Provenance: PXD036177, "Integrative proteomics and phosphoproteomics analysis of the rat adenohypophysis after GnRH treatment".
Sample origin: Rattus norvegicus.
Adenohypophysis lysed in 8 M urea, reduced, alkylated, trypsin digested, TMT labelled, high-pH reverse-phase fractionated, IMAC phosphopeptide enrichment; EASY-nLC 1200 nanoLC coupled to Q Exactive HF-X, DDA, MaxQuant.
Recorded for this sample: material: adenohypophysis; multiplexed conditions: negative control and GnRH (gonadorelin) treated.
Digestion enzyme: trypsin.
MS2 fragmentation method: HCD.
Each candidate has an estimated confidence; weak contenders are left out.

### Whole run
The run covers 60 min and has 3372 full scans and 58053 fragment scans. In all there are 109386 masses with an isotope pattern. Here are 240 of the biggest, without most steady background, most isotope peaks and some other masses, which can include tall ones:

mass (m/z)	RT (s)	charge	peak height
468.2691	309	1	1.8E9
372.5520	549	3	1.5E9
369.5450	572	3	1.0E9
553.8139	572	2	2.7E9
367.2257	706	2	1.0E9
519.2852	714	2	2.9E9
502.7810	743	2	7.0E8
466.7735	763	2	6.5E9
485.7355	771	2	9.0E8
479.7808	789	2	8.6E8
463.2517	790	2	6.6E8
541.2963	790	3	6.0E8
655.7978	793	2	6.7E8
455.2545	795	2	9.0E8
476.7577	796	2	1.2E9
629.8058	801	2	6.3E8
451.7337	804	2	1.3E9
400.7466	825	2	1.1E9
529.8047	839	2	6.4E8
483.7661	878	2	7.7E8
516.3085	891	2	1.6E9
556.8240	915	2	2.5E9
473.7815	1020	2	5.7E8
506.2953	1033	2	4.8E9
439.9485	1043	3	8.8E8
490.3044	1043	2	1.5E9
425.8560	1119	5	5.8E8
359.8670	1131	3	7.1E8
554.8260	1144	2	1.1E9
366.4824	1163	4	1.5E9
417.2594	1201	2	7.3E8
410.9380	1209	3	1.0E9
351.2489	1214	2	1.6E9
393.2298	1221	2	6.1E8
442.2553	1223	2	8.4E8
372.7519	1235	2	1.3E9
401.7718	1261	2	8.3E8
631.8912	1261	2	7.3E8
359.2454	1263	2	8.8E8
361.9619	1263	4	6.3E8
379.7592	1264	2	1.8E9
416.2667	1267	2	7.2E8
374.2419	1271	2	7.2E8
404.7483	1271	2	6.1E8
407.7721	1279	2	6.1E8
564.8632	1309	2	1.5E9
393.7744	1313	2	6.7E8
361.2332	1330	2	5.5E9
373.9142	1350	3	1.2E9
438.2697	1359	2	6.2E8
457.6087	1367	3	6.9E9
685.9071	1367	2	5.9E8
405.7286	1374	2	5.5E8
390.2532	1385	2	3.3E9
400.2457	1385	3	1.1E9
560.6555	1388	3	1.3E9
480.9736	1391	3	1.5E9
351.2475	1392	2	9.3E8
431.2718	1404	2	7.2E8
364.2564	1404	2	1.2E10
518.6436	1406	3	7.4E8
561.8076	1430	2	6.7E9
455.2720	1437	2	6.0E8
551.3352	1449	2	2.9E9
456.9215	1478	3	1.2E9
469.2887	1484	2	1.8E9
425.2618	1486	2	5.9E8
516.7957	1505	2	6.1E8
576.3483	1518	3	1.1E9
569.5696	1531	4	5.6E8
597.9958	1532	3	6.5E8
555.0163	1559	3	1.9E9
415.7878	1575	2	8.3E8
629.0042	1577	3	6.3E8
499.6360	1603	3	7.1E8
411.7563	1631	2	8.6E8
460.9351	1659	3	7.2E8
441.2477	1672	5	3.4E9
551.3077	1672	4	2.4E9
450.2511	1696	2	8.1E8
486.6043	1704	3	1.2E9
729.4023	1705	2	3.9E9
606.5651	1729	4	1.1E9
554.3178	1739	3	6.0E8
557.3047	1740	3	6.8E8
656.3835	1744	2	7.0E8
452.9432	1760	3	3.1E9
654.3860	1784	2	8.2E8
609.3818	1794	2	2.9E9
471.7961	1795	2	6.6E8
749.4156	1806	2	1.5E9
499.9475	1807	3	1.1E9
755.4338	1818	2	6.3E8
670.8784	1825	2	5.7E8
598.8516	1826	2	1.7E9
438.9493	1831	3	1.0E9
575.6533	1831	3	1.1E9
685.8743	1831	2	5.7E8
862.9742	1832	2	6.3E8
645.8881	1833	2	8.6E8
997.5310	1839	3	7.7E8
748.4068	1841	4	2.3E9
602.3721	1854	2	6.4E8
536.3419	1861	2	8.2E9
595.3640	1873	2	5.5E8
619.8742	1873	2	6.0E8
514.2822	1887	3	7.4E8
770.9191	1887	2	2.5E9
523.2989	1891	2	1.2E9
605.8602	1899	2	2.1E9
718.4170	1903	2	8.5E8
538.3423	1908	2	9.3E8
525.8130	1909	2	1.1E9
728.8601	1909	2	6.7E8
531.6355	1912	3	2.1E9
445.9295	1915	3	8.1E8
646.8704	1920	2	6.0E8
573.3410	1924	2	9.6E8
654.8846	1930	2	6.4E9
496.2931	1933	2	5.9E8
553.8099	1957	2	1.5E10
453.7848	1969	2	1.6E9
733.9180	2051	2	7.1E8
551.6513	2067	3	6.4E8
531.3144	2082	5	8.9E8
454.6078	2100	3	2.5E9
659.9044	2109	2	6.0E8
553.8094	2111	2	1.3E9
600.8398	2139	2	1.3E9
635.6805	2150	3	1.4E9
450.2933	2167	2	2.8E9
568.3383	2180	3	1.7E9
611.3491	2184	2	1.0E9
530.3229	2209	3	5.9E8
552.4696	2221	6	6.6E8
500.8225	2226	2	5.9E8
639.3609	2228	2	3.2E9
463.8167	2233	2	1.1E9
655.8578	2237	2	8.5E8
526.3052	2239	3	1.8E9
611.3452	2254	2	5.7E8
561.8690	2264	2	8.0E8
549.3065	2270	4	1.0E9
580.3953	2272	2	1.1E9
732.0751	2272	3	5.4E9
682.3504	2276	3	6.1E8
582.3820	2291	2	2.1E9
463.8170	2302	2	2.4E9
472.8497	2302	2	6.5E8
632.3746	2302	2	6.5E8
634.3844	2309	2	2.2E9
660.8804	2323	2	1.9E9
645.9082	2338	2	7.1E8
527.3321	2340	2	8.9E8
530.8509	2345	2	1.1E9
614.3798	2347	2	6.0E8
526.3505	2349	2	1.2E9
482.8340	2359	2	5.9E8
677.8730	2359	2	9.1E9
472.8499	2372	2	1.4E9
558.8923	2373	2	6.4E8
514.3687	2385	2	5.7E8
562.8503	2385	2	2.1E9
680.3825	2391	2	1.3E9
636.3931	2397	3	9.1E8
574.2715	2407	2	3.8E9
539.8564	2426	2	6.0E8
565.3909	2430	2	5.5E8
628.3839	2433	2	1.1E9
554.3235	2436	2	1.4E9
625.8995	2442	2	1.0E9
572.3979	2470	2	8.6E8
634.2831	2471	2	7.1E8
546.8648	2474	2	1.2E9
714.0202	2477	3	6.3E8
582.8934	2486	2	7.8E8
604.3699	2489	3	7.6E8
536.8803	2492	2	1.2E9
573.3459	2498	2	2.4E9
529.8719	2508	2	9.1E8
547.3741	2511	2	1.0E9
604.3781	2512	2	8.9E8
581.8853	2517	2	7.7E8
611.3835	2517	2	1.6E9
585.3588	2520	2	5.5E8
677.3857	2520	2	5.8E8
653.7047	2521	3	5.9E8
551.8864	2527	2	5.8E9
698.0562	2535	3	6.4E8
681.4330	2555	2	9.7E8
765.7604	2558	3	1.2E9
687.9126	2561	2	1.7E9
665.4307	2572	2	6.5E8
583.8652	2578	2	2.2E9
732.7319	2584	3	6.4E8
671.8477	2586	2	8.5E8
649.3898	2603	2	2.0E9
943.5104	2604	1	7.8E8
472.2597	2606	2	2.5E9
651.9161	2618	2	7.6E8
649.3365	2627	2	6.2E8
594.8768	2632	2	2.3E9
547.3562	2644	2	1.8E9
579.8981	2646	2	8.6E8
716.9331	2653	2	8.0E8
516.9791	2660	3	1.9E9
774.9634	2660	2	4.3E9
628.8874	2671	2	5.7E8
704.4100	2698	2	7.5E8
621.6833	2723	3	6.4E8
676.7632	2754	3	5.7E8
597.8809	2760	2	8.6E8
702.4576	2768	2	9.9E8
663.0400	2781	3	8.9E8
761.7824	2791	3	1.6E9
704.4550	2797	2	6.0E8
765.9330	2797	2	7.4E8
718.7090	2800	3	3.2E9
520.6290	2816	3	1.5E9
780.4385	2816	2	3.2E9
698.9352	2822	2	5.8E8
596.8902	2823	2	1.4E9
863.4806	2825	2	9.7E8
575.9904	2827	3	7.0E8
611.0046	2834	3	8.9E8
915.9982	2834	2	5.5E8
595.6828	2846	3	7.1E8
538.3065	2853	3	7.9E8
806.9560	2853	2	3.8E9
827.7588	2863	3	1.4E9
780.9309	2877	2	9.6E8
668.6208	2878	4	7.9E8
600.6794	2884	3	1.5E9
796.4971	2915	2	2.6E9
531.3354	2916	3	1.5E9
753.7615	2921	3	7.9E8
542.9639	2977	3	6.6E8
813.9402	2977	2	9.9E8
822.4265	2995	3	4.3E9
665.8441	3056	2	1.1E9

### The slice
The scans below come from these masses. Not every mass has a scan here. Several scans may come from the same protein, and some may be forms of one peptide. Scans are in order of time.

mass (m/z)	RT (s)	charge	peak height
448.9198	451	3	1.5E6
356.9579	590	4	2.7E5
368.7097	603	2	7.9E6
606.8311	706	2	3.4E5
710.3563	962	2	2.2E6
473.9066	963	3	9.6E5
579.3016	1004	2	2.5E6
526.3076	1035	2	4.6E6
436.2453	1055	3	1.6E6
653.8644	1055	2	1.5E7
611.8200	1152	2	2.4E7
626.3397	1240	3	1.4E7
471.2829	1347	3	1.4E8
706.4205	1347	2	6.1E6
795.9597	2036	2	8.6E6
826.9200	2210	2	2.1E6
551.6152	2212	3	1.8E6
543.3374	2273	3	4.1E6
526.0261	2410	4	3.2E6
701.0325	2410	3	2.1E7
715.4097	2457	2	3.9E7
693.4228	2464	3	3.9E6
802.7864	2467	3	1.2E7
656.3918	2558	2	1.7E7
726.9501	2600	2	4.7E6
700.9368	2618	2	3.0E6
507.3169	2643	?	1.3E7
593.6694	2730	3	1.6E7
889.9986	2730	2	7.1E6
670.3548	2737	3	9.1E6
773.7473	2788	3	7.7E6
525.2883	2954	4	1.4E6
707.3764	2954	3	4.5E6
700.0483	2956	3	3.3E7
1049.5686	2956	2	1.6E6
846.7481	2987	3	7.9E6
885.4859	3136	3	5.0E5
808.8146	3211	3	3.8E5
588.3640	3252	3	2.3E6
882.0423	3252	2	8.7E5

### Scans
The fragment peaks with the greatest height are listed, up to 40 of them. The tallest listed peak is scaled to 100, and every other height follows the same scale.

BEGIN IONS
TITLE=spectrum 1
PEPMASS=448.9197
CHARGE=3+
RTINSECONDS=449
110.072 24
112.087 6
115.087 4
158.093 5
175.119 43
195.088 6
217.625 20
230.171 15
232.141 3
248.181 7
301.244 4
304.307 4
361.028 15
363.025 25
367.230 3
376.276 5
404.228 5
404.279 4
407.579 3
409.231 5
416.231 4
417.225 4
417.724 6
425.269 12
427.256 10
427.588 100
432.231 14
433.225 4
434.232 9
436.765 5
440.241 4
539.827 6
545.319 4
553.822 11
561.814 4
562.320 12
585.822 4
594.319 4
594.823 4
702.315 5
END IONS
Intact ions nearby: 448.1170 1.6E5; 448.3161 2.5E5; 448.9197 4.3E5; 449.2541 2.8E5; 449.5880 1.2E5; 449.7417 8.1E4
Fragment annotation: nothing assigned
Proposed peptide: not identified

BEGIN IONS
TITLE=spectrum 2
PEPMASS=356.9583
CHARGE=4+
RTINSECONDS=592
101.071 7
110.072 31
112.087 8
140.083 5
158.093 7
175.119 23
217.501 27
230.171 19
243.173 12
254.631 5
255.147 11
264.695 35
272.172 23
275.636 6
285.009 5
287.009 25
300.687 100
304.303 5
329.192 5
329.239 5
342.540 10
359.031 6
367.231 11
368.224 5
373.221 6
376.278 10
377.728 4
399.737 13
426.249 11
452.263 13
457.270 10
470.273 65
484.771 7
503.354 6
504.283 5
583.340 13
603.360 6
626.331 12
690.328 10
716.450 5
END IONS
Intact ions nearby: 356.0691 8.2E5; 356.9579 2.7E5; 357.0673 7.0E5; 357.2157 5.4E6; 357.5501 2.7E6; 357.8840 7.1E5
Fragment annotation: 376.278 y1+ +K[TMT6plex] | 367.231 b1+ +[TMT6plex]-H | 504.283 b2+ +H | 272.172 y3-NH3++ | 452.263 y6-H2O++ | 110.072 immonium H | 230.171 whole tag
Proposed peptide: [TMT6plex]-HHTIM[Oxidation]PSK[TMT6plex]
Confidence in the match: 90%

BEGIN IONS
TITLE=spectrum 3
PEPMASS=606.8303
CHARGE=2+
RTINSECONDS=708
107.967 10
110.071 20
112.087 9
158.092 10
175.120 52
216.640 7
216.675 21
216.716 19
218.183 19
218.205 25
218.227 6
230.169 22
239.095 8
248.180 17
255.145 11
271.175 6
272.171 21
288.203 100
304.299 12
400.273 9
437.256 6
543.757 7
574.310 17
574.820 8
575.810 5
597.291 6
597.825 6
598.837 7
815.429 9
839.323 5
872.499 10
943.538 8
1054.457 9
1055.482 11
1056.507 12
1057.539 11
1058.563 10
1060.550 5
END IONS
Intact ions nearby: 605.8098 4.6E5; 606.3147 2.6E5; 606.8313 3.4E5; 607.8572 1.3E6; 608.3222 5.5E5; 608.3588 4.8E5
Fragment annotation: nothing assigned
Proposed peptide: unidentified

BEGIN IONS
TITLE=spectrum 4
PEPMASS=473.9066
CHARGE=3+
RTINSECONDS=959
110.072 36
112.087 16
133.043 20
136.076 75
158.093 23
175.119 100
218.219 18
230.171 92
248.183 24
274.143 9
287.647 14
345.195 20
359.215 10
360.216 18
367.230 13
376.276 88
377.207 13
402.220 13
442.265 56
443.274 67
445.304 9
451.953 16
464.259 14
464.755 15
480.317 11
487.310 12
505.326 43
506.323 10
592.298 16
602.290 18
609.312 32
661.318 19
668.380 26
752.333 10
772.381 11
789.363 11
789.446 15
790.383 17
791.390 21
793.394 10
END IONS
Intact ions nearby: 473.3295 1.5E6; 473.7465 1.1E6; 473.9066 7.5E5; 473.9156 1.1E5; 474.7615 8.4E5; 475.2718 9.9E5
Fragment annotation: 376.276 y1+ +K[TMT6plex] | 505.326 y2+ +E | 668.380 y3+ +Y | 377.207 b1+ +[TMT6plex]-M[Oxidation] | 592.298 b3+ +QS | 752.333 b4+ +C[Carbamidomethyl] | 487.310 y2-H2O+ | 133.043 immonium C(cam) | 136.076 immonium Y | 230.171 whole tag
Proposed peptide: [TMT6plex]-M[Oxidation]QSC[Carbamidomethyl]YEK[TMT6plex]
Confidence in the match: 99%

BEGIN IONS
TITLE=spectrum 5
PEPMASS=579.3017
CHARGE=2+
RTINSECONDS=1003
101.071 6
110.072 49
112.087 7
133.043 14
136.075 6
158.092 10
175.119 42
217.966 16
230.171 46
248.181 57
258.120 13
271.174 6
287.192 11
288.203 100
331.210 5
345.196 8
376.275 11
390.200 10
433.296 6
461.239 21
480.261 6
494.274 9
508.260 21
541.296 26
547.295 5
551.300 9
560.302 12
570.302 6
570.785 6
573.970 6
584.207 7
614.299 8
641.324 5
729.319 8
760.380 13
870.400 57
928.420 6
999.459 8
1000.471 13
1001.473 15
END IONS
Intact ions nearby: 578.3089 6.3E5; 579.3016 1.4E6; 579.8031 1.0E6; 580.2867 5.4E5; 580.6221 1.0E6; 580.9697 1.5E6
Fragment annotation: 175.119 y1+ +R | 288.203 y2+ +L | 287.192 b1+ +[TMT6plex]-G | 641.324 b4+ +PPC[Carbamidomethyl] | 870.400 b6+ +ND | 158.092 y1-NH3+ | 271.174 y2-NH3+ | 570.785 parent-NH3++ | 112.087 immonium R-NH3 | 133.043 immonium C(cam) | 230.171 whole tag
Proposed peptide: [TMT6plex]-GPPC[Carbamidomethyl]NDLR
Confidence in the match: 55%
Next best: other (confidence 45%)

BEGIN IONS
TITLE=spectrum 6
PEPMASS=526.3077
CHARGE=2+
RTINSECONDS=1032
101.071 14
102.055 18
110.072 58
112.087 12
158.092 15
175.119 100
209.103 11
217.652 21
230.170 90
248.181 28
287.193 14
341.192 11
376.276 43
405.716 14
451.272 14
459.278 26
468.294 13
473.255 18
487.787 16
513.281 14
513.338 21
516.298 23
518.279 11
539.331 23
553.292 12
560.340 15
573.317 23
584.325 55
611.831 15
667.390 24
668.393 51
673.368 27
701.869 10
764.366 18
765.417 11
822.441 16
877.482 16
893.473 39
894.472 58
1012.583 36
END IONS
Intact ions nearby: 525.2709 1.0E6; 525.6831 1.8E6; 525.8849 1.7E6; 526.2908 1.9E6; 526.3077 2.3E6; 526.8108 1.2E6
Fragment annotation: 175.119 y1+ +R | 468.294 y4+ +PPV | 539.331 y5+ +A | 287.193 b1+ +[TMT6plex]-G | 513.281 b3+ +PE | 584.325 b4+ +A | 158.092 y1-NH3+ | 451.272 y4-NH3+ | 102.055 immonium E | 112.087 immonium R-NH3 | 230.170 whole tag
Proposed peptide: [TMT6plex]-GPEAPPVR
Confidence in the match: 95%

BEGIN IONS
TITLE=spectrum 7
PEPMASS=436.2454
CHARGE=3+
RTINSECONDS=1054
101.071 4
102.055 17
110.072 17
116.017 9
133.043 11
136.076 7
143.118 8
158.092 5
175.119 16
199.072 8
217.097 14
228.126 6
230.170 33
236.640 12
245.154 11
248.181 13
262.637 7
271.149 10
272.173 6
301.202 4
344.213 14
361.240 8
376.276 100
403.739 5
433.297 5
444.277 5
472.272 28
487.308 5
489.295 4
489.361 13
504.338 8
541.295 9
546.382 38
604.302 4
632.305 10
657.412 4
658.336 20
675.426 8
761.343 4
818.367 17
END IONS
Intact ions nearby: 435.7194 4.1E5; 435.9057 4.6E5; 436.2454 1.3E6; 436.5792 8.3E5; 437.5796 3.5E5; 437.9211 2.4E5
Fragment annotation: 376.276 y1+ +K[TMT6plex] | 489.361 y2+ +I | 546.382 y3+ +G | 675.426 y4+ +E | 344.213 b1+ +[TMT6plex]-N | 472.272 b2+ +Q | 632.305 b3+ +C[Carbamidomethyl] | 761.343 b4+ +E | 818.367 b5+ +G | 657.412 y4-H2O+ | 444.277 a2+ | 604.302 a3+ | 101.071 immonium Q | 102.055 immonium E | 133.043 immonium C(cam) | 230.170 whole tag
Proposed peptide: [TMT6plex]-NQC[Carbamidomethyl]EGIK[TMT6plex]
Confidence in the match: 99%

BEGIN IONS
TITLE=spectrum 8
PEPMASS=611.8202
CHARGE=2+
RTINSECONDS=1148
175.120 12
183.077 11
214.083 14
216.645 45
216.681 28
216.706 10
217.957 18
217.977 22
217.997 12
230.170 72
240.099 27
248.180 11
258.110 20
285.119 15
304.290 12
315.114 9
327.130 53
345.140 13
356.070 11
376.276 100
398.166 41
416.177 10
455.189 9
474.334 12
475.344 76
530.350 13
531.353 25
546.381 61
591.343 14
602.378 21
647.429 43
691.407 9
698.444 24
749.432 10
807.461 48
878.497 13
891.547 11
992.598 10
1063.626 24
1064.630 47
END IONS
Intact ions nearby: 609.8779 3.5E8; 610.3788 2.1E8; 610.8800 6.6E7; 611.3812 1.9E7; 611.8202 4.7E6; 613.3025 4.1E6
Fragment annotation: 376.276 y1+ +K[TMT6plex] | 475.344 y2+ +V | 546.381 y3+ +A | 647.429 y4+ +T | 807.461 y5+ +C[Carbamidomethyl] | 878.497 y6+ +A | 258.110 b3+ +[Acetyl]-ASG | 345.140 b4+ +S | 416.177 b5+ +A | 183.077 b2-H2O+ | 240.099 b3-H2O+ | 327.130 b4-H2O+ | 398.166 b5-H2O+ | 230.170 whole tag
Proposed peptide: [Acetyl]-ASGSAC[Carbamidomethyl]TAVK[TMT6plex]
Confidence in the match: 99%

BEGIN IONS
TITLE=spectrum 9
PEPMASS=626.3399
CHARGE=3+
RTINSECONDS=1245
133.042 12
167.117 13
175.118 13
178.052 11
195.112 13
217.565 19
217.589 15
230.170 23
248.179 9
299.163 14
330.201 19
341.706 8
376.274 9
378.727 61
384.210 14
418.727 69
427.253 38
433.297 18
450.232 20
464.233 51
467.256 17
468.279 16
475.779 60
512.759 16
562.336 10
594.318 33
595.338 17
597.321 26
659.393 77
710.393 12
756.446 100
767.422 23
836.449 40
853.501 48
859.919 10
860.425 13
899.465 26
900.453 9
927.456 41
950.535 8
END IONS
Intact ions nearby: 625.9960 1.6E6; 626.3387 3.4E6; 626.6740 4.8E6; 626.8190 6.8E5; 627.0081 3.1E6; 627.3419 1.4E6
Fragment annotation: 376.274 y1+ +K[TMT6plex] | 433.297 y2+ +G | 562.336 y3+ +E | 659.393 y4+ +P | 330.201 y4++ | 756.446 y5+ +P | 378.727 y5++ | 853.501 y6+ +P | 427.253 y6++ | 950.535 y7+ +P | 475.779 y7++ | 468.279 b2+ +[TMT6plex]-TH | 597.321 b3+ +E | 299.163 b3++ | 710.393 b4+ +I | 767.422 b5+ +G | 384.210 b5++ | 927.456 b6+ +C[Carbamidomethyl] | 464.233 b6++ | 512.759 b7++ +P | 899.465 a6+ | 167.117 int(PP-CO) | 195.112 int(PP) | 133.042 immonium C(cam) | 230.170 whole tag
Proposed peptide: [TMT6plex]-THEIGC[Carbamidomethyl]PPPPEGK[TMT6plex]
Confidence in the match: 99%

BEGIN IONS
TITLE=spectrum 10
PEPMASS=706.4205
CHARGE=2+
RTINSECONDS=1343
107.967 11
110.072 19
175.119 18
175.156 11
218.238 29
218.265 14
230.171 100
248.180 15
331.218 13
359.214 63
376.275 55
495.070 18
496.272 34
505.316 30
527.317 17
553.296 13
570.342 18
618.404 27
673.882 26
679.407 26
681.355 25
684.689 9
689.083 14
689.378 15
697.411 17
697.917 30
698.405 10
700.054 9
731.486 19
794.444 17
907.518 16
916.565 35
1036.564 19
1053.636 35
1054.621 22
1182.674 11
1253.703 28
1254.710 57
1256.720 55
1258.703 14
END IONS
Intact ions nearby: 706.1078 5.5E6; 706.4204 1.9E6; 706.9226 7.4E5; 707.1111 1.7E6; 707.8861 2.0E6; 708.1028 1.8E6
Fragment annotation: 376.275 y1+ +K[TMT6plex] | 505.316 y2+ +E | 618.404 y3+ +L | 731.486 y4+ +L | 916.565 y6+ +GQ | 1053.636 y7+ +H | 527.317 y7++ | 359.214 b1+ +[TMT6plex]-E | 496.272 b2+ +H | 553.296 b3+ +G | 681.355 b4+ +Q | 794.444 b5+ +L | 907.518 b6+ +L | 1036.564 b7+ +E | 331.218 a1+ | 697.411 parent-H2O++ | 697.917 parent-NH3++ | 110.072 immonium H | 230.171 whole tag
Proposed peptide: [TMT6plex]-EHGQLLEK[TMT6plex]
Confidence in the match: 99%

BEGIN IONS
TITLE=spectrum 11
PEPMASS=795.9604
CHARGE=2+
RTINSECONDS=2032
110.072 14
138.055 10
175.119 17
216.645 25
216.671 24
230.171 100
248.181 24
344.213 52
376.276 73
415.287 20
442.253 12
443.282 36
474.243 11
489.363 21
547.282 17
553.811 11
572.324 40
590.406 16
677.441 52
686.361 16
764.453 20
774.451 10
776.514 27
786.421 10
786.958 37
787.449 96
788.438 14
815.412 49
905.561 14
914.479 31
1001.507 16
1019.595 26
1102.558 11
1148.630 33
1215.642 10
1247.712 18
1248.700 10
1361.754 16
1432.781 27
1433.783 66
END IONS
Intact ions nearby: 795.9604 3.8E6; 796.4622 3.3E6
Fragment annotation: 376.276 y1+ +K[TMT6plex] | 489.363 y2+ +L | 590.406 y3+ +T | 677.441 y4+ +S | 776.514 y5+ +V | 905.561 y6+ +E | 1019.595 y7+ +N | 1148.630 y8+ +E | 1247.712 y9+ +V | 344.213 b1+ +[TMT6plex]-N | 443.282 b2+ +V | 572.324 b3+ +E | 686.361 b4+ +N | 815.412 b5+ +E | 914.479 b6+ +V | 1001.507 b7+ +S | 1102.558 b8+ +T | 1215.642 b9+ +L | 415.287 a2+ | 786.958 parent-H2O++ | 787.449 parent-NH3++ | 230.171 whole tag
Proposed peptide: [TMT6plex]-NVENEVSTLK[TMT6plex]
Confidence in the match: 99%

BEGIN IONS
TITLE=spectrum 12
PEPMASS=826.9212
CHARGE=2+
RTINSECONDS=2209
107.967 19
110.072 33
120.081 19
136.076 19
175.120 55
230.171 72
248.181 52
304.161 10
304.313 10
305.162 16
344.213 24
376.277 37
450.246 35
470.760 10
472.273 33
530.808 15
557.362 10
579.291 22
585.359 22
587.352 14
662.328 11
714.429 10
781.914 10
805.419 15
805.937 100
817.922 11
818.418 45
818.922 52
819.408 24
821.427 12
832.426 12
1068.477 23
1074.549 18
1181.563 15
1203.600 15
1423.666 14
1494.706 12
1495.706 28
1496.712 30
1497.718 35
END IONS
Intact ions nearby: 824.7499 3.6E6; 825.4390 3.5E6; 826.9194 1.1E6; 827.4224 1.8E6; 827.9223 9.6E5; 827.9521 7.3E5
Fragment annotation: 175.120 y1+ +R | 450.246 y4+ +GAF | 579.291 y5+ +E | 821.427 y7+ +IE | 1068.477 y9+ +SC[Carbamidomethyl] | 1181.563 y10+ +I | 344.213 b1+ +[TMT6plex]-N | 472.273 b2+ +Q | 585.359 b3+ +I | 832.426 b5+ +SC[Carbamidomethyl] | 1074.549 b7+ +IE | 1203.600 b8+ +E | 305.162 y2-NH3+ | 557.362 a3+ | 817.922 parent-H2O++ | 818.418 parent-NH3++ | 120.081 immonium F | 230.171 whole tag | 818.922 parent-NH3++ isotope
Proposed peptide: [TMT6plex]-NQISC[Carbamidomethyl]IEEGAFR
Confidence in the match: 99%

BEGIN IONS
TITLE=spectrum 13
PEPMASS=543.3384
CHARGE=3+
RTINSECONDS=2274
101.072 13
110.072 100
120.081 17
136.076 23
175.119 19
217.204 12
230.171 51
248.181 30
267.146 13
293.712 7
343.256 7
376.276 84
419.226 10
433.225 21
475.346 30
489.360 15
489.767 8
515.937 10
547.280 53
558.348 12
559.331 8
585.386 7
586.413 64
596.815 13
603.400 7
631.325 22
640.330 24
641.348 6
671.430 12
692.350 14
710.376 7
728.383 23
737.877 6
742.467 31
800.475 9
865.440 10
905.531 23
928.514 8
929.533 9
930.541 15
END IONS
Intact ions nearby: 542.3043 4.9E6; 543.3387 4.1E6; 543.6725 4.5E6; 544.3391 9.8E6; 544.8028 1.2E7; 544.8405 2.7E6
Fragment annotation: 376.276 y1+ +K[TMT6plex] | 489.360 y2+ +L | 586.413 y3+ +P | 293.712 y3++ | 343.256 b1+ +[TMT6plex]-L | 558.348 b3+ +SQ | 671.430 b4+ +L | 742.467 b5+ +A | 905.531 b6+ +Y | 101.072 immonium Q | 110.072 immonium H | 136.076 immonium Y | 230.171 whole tag
Proposed peptide: [TMT6plex]-LSQLAYHPLK[TMT6plex]
Confidence in the match: 99%

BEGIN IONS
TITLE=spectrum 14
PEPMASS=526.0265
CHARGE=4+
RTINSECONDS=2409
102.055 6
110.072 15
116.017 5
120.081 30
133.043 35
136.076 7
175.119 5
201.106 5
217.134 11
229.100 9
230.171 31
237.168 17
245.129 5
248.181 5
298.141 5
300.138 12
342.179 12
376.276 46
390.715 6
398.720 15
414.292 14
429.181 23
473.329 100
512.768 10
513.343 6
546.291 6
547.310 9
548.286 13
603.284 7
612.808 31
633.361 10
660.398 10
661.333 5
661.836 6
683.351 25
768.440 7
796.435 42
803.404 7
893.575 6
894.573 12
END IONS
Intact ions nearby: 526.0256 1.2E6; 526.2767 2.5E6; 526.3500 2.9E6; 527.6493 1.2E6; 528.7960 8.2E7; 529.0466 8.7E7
Fragment annotation: 376.276 y1+ +K[TMT6plex] | 473.329 y2+ +P | 237.168 y2++ | 633.361 y3+ +C[Carbamidomethyl] | 390.715 y4++ +F | 546.291 b3+ +[TMT6plex]-GVC[Carbamidomethyl] | 683.351 b4+ +H | 342.179 b4++ | 796.435 b5+ +I | 398.720 b5++ | 512.768 b7++ +PM | 548.286 b8++ +A | 612.808 b9++ +E | 661.333 b10++ +P | 768.440 a5+ | 201.106 int(PM-CO) | 217.134 int(PF-CO) | 229.100 int(PM) | 245.129 int(PF) | 298.141 int(AEP) | 300.138 int(PMA) | 429.181 int(PMAE) | 102.055 immonium E | 110.072 immonium H | 120.081 immonium F | 133.043 immonium C(cam) | 230.171 whole tag | 661.836 b10++ isotope
Proposed peptide: [TMT6plex]-GVC[Carbamidomethyl]HIPMAEPFC[Carbamidomethyl]PK[TMT6plex]
Confidence in the match: 99%

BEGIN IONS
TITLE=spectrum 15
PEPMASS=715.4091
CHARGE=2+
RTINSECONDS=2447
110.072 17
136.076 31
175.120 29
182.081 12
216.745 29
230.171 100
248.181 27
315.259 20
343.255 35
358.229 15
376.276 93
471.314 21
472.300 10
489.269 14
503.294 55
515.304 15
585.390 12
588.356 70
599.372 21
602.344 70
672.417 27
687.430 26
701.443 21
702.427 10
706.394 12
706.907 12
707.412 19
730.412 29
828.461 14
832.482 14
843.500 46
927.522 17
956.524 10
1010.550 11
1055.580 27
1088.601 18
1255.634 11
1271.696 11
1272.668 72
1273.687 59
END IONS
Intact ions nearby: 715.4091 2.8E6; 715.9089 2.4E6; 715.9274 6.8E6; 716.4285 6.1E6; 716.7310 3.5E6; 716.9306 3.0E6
Fragment annotation: 175.120 y1+ +R | 503.294 y4+ +TNI | 828.461 y7+ +PLN[Deamidated] | 358.229 b1+ +[TMT6plex]-Q | 489.269 b2+ +M | 927.522 b6+ | 1010.550 b7-H2O+ | 706.394 parent-H2O++ | 230.171 whole tag
Proposed peptide: [TMT6plex]-QMLPLN[Deamidated]TNIR
Confidence in the match: 98%

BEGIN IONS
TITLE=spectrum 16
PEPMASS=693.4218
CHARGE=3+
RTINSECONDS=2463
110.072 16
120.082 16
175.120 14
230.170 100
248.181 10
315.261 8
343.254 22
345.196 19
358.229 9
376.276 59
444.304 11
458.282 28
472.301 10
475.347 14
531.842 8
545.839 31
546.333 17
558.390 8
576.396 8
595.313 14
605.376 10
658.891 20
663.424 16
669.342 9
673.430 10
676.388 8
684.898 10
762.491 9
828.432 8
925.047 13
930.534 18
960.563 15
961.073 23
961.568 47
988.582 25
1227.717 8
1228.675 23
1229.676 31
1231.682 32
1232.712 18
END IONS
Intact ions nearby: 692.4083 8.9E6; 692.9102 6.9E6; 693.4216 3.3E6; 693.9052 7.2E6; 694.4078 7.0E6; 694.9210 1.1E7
Fragment annotation: 376.276 y1+ +K[TMT6plex] | 475.347 y2+ +V | 576.396 y3+ +T | 663.424 y4+ +S | 762.491 y5+ +V | 988.582 y7+ +PE | 673.430 y8++ +K[TMT6plex] | 345.196 b1+ +[TMT6plex]-D | 458.282 b2+ +L | 545.839 b5++ +FQK[TMT6plex] | 658.891 b7++ +PE | 558.390 y3-H2O+ | 120.082 immonium F | 230.170 whole tag
Proposed peptide: [TMT6plex]-DLFQK[TMT6plex]PEVSTVK[TMT6plex]
Confidence in the match: 99%

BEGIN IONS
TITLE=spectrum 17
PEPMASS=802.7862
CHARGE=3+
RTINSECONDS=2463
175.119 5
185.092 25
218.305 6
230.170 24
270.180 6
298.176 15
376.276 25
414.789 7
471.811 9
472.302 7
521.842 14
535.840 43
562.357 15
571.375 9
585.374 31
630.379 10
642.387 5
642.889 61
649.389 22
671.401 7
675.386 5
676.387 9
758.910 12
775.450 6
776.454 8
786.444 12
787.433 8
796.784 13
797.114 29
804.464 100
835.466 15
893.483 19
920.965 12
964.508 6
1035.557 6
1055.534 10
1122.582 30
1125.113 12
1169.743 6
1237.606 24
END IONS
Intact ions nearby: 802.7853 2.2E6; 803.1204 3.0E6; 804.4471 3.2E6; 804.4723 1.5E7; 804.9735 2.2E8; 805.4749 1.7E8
Fragment annotation: 376.276 y1+ +K[TMT6plex] | 562.357 y2+ +W | 649.389 y3+ +S | 835.466 y4+ +W | 964.508 y5+ +E | 1122.582 y7+ +GT | 1237.606 y8+ +N[Deamidated] | 414.789 b3++ +[TMT6plex]-K[TMT6plex]LQ | 471.811 b4++ +N | 535.840 b5++ +Q | 1169.743 b6+ +V | 585.374 b6++ | 642.889 b7++ +N[Deamidated] | 671.401 b8++ +G | 786.444 b10++ +TE | 796.784 parent-H2O+++ | 797.114 parent-NH3+++ | 230.170 whole tag
Proposed peptide: [TMT6plex]-K[TMT6plex]LQNQVN[Deamidated]GTEWSWK[TMT6plex]
Confidence in the match: 99%

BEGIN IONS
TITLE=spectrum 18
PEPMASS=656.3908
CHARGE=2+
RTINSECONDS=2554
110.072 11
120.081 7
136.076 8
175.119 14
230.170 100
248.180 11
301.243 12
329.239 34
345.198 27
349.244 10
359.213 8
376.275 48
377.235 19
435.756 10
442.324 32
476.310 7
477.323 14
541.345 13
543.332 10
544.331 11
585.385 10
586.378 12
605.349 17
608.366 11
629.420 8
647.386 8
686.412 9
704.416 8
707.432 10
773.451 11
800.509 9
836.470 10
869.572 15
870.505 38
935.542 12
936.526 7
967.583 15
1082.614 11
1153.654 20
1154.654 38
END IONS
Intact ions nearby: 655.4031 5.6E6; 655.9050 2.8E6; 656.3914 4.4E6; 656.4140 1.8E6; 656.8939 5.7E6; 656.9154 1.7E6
Fragment annotation: 376.275 y1+ +K[TMT6plex] | 477.323 y2+ +T | 608.366 y3+ +M | 707.432 y4+ +V | 836.470 y5+ +E | 935.542 y6+ +V | 377.235 b1+ +[TMT6plex]-F | 476.310 b2+ +V | 605.349 b3+ +E | 704.416 b4+ +V | 686.412 b4-H2O+ | 349.244 a1+ | 647.386 parent-H2O++ | 120.081 immonium F | 230.170 whole tag
Proposed peptide: [TMT6plex]-FVEVMTK[TMT6plex]
Confidence in the match: 99%

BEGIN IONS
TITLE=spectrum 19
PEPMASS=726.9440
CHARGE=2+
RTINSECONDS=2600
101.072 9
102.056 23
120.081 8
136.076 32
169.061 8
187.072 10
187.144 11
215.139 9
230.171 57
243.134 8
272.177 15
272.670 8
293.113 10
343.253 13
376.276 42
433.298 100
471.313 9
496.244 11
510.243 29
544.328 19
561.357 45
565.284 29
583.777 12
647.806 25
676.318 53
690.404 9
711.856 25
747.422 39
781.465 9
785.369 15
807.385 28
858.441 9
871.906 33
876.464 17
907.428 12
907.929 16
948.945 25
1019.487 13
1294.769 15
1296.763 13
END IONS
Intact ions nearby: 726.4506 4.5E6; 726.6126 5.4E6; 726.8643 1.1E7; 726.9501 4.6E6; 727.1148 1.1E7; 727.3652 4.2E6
Fragment annotation: 376.276 y1+ +K[TMT6plex] | 781.465 y4+ +YLE | 343.253 b1+ +[TMT6plex]-I | 471.313 b2+ +Q | 101.072 immonium Q | 102.056 immonium E | 136.076 immonium Y | 230.171 whole tag
Proposed peptide: [TMT6plex]-IQSIYLEK[TMT6plex] picked at isotope +1
Confidence in the match: 40%
Next best: other (confidence 60%)

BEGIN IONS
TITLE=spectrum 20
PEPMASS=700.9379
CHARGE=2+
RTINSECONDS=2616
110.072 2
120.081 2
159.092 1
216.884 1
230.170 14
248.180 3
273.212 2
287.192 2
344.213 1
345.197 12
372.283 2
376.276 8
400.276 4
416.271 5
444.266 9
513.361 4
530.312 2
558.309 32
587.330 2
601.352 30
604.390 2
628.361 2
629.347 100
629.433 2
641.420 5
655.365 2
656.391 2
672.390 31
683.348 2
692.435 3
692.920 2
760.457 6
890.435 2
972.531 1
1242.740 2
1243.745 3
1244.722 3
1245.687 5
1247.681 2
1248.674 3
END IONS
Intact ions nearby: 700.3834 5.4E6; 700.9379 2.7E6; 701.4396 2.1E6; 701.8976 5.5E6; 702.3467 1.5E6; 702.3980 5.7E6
Fragment annotation: 376.276 y1+ +K[TMT6plex] | 760.457 y4+ +PTW | 287.192 b1+ +[TMT6plex]-G | 400.276 b2+ +I | 513.361 b3+ +L | 641.420 b4+ +Q | 372.283 a2+ | 159.092 immonium W | 230.170 whole tag
Proposed peptide: [TMT6plex]-GILQPTWK[TMT6plex]
Confidence in the match: 90%

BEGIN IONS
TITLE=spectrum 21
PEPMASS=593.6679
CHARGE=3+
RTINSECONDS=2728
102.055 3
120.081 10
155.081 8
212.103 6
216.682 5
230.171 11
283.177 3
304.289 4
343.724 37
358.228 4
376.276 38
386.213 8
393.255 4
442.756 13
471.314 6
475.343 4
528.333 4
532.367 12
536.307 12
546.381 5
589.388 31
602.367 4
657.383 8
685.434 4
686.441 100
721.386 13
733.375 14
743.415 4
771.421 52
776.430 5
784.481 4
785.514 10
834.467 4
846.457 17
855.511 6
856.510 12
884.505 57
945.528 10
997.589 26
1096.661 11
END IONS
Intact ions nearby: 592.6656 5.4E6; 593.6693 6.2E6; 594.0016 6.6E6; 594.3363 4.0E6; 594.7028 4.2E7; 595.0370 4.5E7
Fragment annotation: 376.276 y1+ +K[TMT6plex] | 536.307 y2+ +C[Carbamidomethyl] | 721.386 y4+ +GQ | 834.467 y5+ +I | 733.375 b4+ | 846.457 b5+ +I | 945.528 b6+ +V | 102.055 immonium E | 230.171 whole tag
Proposed peptide: [TMT6plex]-WTSEIVIGQC[Carbamidomethyl]K[TMT6plex]
Confidence in the match: 99%

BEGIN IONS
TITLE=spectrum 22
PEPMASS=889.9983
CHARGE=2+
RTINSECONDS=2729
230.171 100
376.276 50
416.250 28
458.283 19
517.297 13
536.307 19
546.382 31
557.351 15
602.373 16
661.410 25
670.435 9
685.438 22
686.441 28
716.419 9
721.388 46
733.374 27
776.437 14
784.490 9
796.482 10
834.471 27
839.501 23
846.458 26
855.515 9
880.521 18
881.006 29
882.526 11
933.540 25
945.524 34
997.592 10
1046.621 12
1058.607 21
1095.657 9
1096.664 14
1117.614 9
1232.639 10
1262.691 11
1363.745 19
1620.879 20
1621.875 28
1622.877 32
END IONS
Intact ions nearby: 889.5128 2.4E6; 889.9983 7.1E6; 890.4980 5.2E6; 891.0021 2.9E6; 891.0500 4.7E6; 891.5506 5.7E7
The same neutral mass as scan 21, at another charge and at about the same time. Shared peaks include that scan's b4+, b5+, b6+, y1+, y2+, y4+ and y5+.
Fragment annotation: 376.276 y1+ +K[TMT6plex] | 536.307 y2+ +C[Carbamidomethyl] | 721.388 y4+ +GQ | 834.471 y5+ +I | 933.540 y6+ +V | 1046.621 y7+ +I | 1262.691 y9+ +SE | 1363.745 y10+ +T | 416.250 b1+ +[TMT6plex]-W | 517.297 b2+ +T | 733.374 b4+ +SE | 846.458 b5+ +I | 945.524 b6+ +V | 1058.607 b7+ +I | 230.171 whole tag
Proposed peptide: [TMT6plex]-WTSEIVIGQC[Carbamidomethyl]K[TMT6plex]
Confidence in the match: 99%

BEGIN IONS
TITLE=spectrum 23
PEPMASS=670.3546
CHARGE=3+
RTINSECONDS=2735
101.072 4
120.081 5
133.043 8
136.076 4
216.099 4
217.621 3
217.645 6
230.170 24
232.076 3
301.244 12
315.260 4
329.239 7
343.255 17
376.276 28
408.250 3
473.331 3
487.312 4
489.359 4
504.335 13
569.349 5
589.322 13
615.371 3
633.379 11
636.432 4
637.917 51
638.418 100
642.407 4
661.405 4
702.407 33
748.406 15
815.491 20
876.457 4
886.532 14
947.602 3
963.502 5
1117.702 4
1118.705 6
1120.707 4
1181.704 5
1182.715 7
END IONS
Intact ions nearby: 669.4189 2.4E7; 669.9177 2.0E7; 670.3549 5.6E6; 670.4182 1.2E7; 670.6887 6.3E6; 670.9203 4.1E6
Fragment annotation: 376.276 y1+ +K[TMT6plex] | 504.335 y2+ +Q | 633.379 y3+ +E | 748.406 y4+ +D | 876.457 y5+ +Q | 963.502 y6+ +S | 589.322 b3+ +[TMT6plex]-DML | 702.407 b4+ +L | 815.491 b5+ +L | 886.532 b6+ +A | 487.312 y2-NH3+ | 615.371 y3-H2O+ | 101.072 immonium Q | 133.043 immonium C(cam) | 230.170 whole tag
Proposed peptide: [TMT6plex]-DMLLLAC[Carbamidomethyl]SQDEQK[TMT6plex]
Confidence in the match: 99%

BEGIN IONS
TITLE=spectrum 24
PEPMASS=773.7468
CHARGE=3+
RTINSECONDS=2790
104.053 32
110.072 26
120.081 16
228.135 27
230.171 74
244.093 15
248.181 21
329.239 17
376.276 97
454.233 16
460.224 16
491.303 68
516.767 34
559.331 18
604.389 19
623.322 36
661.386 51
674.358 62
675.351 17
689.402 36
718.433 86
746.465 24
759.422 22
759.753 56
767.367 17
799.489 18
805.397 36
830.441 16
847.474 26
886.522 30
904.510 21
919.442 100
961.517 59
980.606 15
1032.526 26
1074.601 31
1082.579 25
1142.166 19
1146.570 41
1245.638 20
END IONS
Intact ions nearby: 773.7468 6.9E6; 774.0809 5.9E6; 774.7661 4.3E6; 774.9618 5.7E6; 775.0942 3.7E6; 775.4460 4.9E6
Fragment annotation: 376.276 y1+ +K[TMT6plex] | 491.303 y2+ +D | 604.389 y3+ +I | 718.433 y5+ +GG | 847.474 y6+ +E | 961.517 y7+ +N | 1074.601 y8+ +I | 559.331 b3+ +[TMT6plex]-EVT | 674.358 b4+ +D | 805.397 b5+ +M | 919.442 b6+ +N | 1032.526 b7+ +L | 1146.570 b8+ +N | 1245.638 b9+ +V | 830.441 y6-NH3+ | 228.135 int(NL) | 244.093 int(NE) | 104.053 immonium M | 230.171 whole tag
Proposed peptide: [TMT6plex]-EVTDMNLNVINEGGIDK[TMT6plex]
Confidence in the match: 95%

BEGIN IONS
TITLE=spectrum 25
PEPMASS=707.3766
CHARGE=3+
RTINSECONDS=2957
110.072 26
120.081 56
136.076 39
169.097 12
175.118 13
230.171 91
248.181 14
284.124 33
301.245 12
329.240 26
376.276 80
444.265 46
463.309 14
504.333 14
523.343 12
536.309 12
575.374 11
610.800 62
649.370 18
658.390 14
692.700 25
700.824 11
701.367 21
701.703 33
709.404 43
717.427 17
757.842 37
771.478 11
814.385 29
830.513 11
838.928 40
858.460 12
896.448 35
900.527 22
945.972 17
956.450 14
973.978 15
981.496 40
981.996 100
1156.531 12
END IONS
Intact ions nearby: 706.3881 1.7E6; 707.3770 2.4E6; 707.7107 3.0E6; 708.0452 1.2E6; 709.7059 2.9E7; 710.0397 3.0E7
Fragment annotation: nothing assigned
Proposed peptide: unassigned

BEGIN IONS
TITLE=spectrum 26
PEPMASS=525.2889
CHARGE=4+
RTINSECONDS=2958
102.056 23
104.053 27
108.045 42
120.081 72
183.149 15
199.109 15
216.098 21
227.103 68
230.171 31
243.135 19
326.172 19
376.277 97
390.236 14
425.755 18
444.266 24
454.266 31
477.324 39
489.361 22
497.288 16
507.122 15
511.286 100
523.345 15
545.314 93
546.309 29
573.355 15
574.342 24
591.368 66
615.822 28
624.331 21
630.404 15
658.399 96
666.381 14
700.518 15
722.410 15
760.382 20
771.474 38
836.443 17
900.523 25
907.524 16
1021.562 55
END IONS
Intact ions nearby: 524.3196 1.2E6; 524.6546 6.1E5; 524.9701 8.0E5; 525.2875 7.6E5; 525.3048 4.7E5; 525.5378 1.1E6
Fragment annotation: 376.277 y1+ +K[TMT6plex] | 477.324 y2+ +T | 591.368 y3+ +N | 722.410 y4+ +M | 836.443 y5+ +N | 444.266 b2+ +[TMT6plex]-VD | 545.314 b3+ +T | 658.399 b4+ +I | 900.523 b6+ +LE | 573.355 y3-H2O+ | 574.342 y3-NH3+ | 630.404 a4+ | 216.098 int(SQ) | 243.135 int(LE) | 102.056 immonium E | 104.053 immonium M | 120.081 immonium F | 230.171 whole tag
Proposed peptide: [TMT6plex]-VDTILEFSQNMNTK[TMT6plex]
Confidence in the match: 99%

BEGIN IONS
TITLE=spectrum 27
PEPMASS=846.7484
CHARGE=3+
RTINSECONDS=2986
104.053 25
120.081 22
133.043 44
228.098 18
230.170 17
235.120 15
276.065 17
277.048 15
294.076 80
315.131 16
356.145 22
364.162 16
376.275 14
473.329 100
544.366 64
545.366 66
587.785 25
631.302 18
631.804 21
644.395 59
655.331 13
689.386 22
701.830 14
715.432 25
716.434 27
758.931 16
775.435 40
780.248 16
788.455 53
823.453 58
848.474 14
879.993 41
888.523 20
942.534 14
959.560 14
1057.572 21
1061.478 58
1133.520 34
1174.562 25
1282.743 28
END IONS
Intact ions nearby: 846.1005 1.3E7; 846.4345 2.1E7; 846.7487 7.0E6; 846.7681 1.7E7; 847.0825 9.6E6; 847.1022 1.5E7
Fragment annotation: 294.076 y2+ +C[Carbamidomethyl]D | 689.386 b4+ | 788.455 b5+ +V | 942.534 b7+ +PG | 1282.743 b10+ +ILN | 758.931 b12++ +PH | 823.453 b13++ +E | 879.993 b14++ +I | 1057.572 b17++ +PEE | 276.065 y2-H2O+ | 356.145 int(PEE) | 364.162 int(PHE) | 104.053 immonium M | 133.043 immonium C(cam) | 230.170 whole tag
Proposed peptide: [TMT6plex]-LQMSVPGILNPHEIPEEMC[Carbamidomethyl]D
Confidence in the match: 90%

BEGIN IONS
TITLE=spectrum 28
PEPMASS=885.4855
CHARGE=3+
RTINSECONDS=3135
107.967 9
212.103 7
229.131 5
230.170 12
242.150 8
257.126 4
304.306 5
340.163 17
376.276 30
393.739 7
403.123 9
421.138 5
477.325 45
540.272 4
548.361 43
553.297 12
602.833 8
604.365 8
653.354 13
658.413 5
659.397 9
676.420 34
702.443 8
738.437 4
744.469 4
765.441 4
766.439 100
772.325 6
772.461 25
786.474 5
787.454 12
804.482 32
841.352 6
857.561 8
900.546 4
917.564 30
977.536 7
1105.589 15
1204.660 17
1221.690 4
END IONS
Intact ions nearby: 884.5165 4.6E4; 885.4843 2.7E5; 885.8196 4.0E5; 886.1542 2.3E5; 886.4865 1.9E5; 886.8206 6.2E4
Fragment annotation: 376.276 y1+ +K[TMT6plex] | 477.325 y2+ +T | 548.361 y3+ +A | 676.420 y4+ +Q | 804.482 y5+ +Q | 917.564 y6+ +I | 540.272 b2+ +[TMT6plex]-YM[Oxidation] | 653.354 b3+ +L | 766.439 b4+ +L | 977.536 b6+ +PN | 1105.589 b7+ +Q | 1204.660 b8+ +V | 658.413 y4-H2O+ | 659.397 y4-NH3+ | 786.474 y5-H2O+ | 787.454 y5-NH3+ | 393.739 y5-H2O++ | 702.443 b4-CH4SO+ | 212.103 int(PN) | 229.131 int(QQ-CO) | 242.150 int(IQ) | 257.126 int(QQ) | 340.163 int(PNQ) | 403.123 int(W[Dioxidation]DS-H2O) | 421.138 int(W[Dioxidation]DS) | 772.325 int(PNQVW[Dioxidation]D) | 230.170 whole tag
Proposed peptide: [TMT6plex]-YM[Oxidation]LLPNQVW[Dioxidation]DSIIQQATK[TMT6plex]
Confidence in the match: 85%
Next best: other (confidence 15%)

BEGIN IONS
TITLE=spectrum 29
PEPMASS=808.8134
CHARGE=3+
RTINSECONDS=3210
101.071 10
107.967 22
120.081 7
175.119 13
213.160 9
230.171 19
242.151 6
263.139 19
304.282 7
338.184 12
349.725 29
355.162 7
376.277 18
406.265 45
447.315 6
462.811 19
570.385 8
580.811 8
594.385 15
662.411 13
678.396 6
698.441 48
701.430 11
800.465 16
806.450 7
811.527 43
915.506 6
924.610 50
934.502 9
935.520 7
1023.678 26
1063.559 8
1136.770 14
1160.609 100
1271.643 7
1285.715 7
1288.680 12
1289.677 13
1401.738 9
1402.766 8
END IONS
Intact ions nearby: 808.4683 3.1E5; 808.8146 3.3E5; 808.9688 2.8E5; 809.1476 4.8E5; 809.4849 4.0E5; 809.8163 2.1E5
Fragment annotation: 175.119 y1+ +R | 338.184 y2+ +Y | 678.396 y5+ +LNI | 806.450 y6+ +Q | 934.502 y7+ +Q | 1063.559 y8+ +E | 1160.609 y9+ +P | 580.811 y9++ | 1288.680 y10+ +Q | 1401.738 y11+ +L | 570.385 b3+ +[TMT6plex]-VLQ | 698.441 b4+ +Q | 811.527 b5+ +L | 924.610 b6+ +L | 1023.678 b7+ +V | 1136.770 b8+ +L | 1271.643 y10-NH3+ | 213.160 int(LV) | 242.151 int(LQ) | 355.162 int(QPE) | 101.071 immonium Q | 230.171 whole tag | 1289.677 y10+ isotope
Proposed peptide: [TMT6plex]-VLQQLLVLQPEQQLNIYR
Confidence in the match: 99%

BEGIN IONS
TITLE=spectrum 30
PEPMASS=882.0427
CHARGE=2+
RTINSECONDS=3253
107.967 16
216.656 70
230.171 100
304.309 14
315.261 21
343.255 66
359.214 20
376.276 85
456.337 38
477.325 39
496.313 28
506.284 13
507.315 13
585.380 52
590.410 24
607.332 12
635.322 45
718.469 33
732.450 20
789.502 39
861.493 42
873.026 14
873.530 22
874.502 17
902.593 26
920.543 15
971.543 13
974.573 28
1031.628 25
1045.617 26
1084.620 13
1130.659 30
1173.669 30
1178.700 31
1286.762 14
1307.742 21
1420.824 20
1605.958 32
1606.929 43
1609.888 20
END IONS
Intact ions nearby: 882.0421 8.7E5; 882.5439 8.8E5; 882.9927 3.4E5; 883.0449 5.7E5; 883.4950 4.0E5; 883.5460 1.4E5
Fragment annotation: 376.276 y1+ +K[TMT6plex] | 477.325 y2+ +T | 590.410 y3+ +L | 718.469 y4+ +Q | 789.502 y5+ +A | 902.593 y6+ +L | 1031.628 y7+ +E | 1178.700 y8+ +F | 1307.742 y9+ +E | 1420.824 y10+ +L | 343.255 b1+ +[TMT6plex]-L | 456.337 b2+ +L | 585.380 b3+ +E | 732.450 b4+ +F | 861.493 b5+ +E | 974.573 b6+ +L | 1045.617 b7+ +A | 1173.669 b8+ +Q | 1286.762 b9+ +L | 507.315 y7-H2O++ | 315.261 a1+ | 873.026 parent-H2O++ | 873.530 parent-NH3++ | 230.171 whole tag
Proposed peptide: [TMT6plex]-LLEFELAQLTK[TMT6plex]
Confidence in the match: 99%

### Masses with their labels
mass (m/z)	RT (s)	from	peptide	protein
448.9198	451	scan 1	no label	-
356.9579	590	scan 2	[TMT6plex]-HHTIM[Oxidation]PSK[TMT6plex]	Mtap
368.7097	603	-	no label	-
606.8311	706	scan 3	no label	-
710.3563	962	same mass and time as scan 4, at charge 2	[TMT6plex]-M[Oxidation]QSC[Carbamidomethyl]YEK[TMT6plex]	Niban2
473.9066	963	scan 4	[TMT6plex]-M[Oxidation]QSC[Carbamidomethyl]YEK[TMT6plex]	Niban2
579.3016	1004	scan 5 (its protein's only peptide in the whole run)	[TMT6plex]-GPPC[Carbamidomethyl]NDLR (uncertain)	Kat6b, if the peptide is right (rests on one peptide)
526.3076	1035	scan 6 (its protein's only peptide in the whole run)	[TMT6plex]-GPEAPPVR	Dhx37 (rests on one peptide)
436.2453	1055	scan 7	[TMT6plex]-NQC[Carbamidomethyl]EGIK[TMT6plex]	Xpo1
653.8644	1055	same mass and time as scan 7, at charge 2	[TMT6plex]-NQC[Carbamidomethyl]EGIK[TMT6plex]	Xpo1
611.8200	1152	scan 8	[Acetyl]-ASGSAC[Carbamidomethyl]TAVK[TMT6plex]	Mtap
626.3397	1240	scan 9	[TMT6plex]-THEIGC[Carbamidomethyl]PPPPEGK[TMT6plex]	Hrgl1
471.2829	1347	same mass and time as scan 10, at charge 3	[TMT6plex]-EHGQLLEK[TMT6plex]	Xpo1
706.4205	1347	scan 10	[TMT6plex]-EHGQLLEK[TMT6plex]	Xpo1
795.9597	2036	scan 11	[TMT6plex]-NVENEVSTLK[TMT6plex]	Rock1
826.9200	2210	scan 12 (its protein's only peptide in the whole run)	[TMT6plex]-NQISC[Carbamidomethyl]IEEGAFR	Slit1 (rests on one peptide)
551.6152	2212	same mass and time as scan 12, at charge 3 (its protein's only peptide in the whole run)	[TMT6plex]-NQISC[Carbamidomethyl]IEEGAFR	Slit1 (rests on one peptide)
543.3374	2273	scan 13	[TMT6plex]-LSQLAYHPLK[TMT6plex]	Niban2
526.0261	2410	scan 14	[TMT6plex]-GVC[Carbamidomethyl]HIPMAEPFC[Carbamidomethyl]PK[TMT6plex]	Mtap
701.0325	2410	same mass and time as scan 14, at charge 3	[TMT6plex]-GVC[Carbamidomethyl]HIPMAEPFC[Carbamidomethyl]PK[TMT6plex]	Mtap
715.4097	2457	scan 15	[TMT6plex]-QMLPLN[Deamidated]TNIR	Xpo1
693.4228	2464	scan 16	[TMT6plex]-DLFQK[TMT6plex]PEVSTVK[TMT6plex]	Hspa12a
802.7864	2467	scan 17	[TMT6plex]-K[TMT6plex]LQNQVN[Deamidated]GTEWSWK[TMT6plex]	Xpo1
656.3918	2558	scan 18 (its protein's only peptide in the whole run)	[TMT6plex]-FVEVMTK[TMT6plex]	Stx3 (rests on one peptide)
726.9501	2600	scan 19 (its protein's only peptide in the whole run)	[TMT6plex]-IQSIYLEK[TMT6plex] picked at isotope +1 (only a guess)	Utp18, if the peptide is right (rests on one peptide)
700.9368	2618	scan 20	[TMT6plex]-GILQPTWK[TMT6plex]	Cds1
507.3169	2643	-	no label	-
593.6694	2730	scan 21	[TMT6plex]-WTSEIVIGQC[Carbamidomethyl]K[TMT6plex]	Hrgl1
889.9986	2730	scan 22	[TMT6plex]-WTSEIVIGQC[Carbamidomethyl]K[TMT6plex]	Hrgl1
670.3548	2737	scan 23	[TMT6plex]-DMLLLAC[Carbamidomethyl]SQDEQK[TMT6plex]	a variant or close relative of Rock1
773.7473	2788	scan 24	[TMT6plex]-EVTDMNLNVINEGGIDK[TMT6plex]	Niban2
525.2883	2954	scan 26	[TMT6plex]-VDTILEFSQNMNTK[TMT6plex]	Xpo1
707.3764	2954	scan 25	no label	-
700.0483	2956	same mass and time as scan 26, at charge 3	[TMT6plex]-VDTILEFSQNMNTK[TMT6plex]	Xpo1
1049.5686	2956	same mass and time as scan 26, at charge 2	[TMT6plex]-VDTILEFSQNMNTK[TMT6plex]	Xpo1
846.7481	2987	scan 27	[TMT6plex]-LQMSVPGILNPHEIPEEMC[Carbamidomethyl]D	Xpo1
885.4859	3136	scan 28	[TMT6plex]-YM[Oxidation]LLPNQVW[Dioxidation]DSIIQQATK[TMT6plex]	Xpo1
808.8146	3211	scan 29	[TMT6plex]-VLQQLLVLQPEQQLNIYR	Cds1
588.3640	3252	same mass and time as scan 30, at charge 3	[TMT6plex]-LLEFELAQLTK[TMT6plex]	Rock1
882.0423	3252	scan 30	[TMT6plex]-LLEFELAQLTK[TMT6plex]	Rock1

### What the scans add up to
- Scans 2, 8 and 14: 3 peptides of S-methyl-5'-thioadenosine phosphorylase (Mtap, A0A0G2K583). These scans cover residues 2-11, 64-71 and 134-147 of its 283 residues.
- Scans 4, 13 and 24: 3 peptides of Protein Niban 2 (Niban2, B4F7E8). These scans cover residues 368-384 and 392-408 of its 747 residues.
- Scans 7, 10, 15, 17, 26, 27 and 28: 7 peptides of Exportin-1 (Xpo1, Q80U96). These scans cover residues 63-76, 97-103, 296-305, 332-339, 479-492, 657-674 and 1052-1071 of its 1071 residues.
- Scans 9, 21 and 22: 2 peptides of Histidine-rich glycoprotein (Hrgl1, A6JS41). These scans cover residues 105-115 and 294-306 of its 526 residues.
- Scans 11, 23 and 30: 3 peptides of Rho-associated protein kinase 1 (Rock1, Q63644) or of its close relatives.
- Scans 20 and 29: 2 peptides of Phosphatidate cytidylyltransferase 1 (Cds1, O35052). These scans cover residues 426-443 and 453-460 of its 461 residues.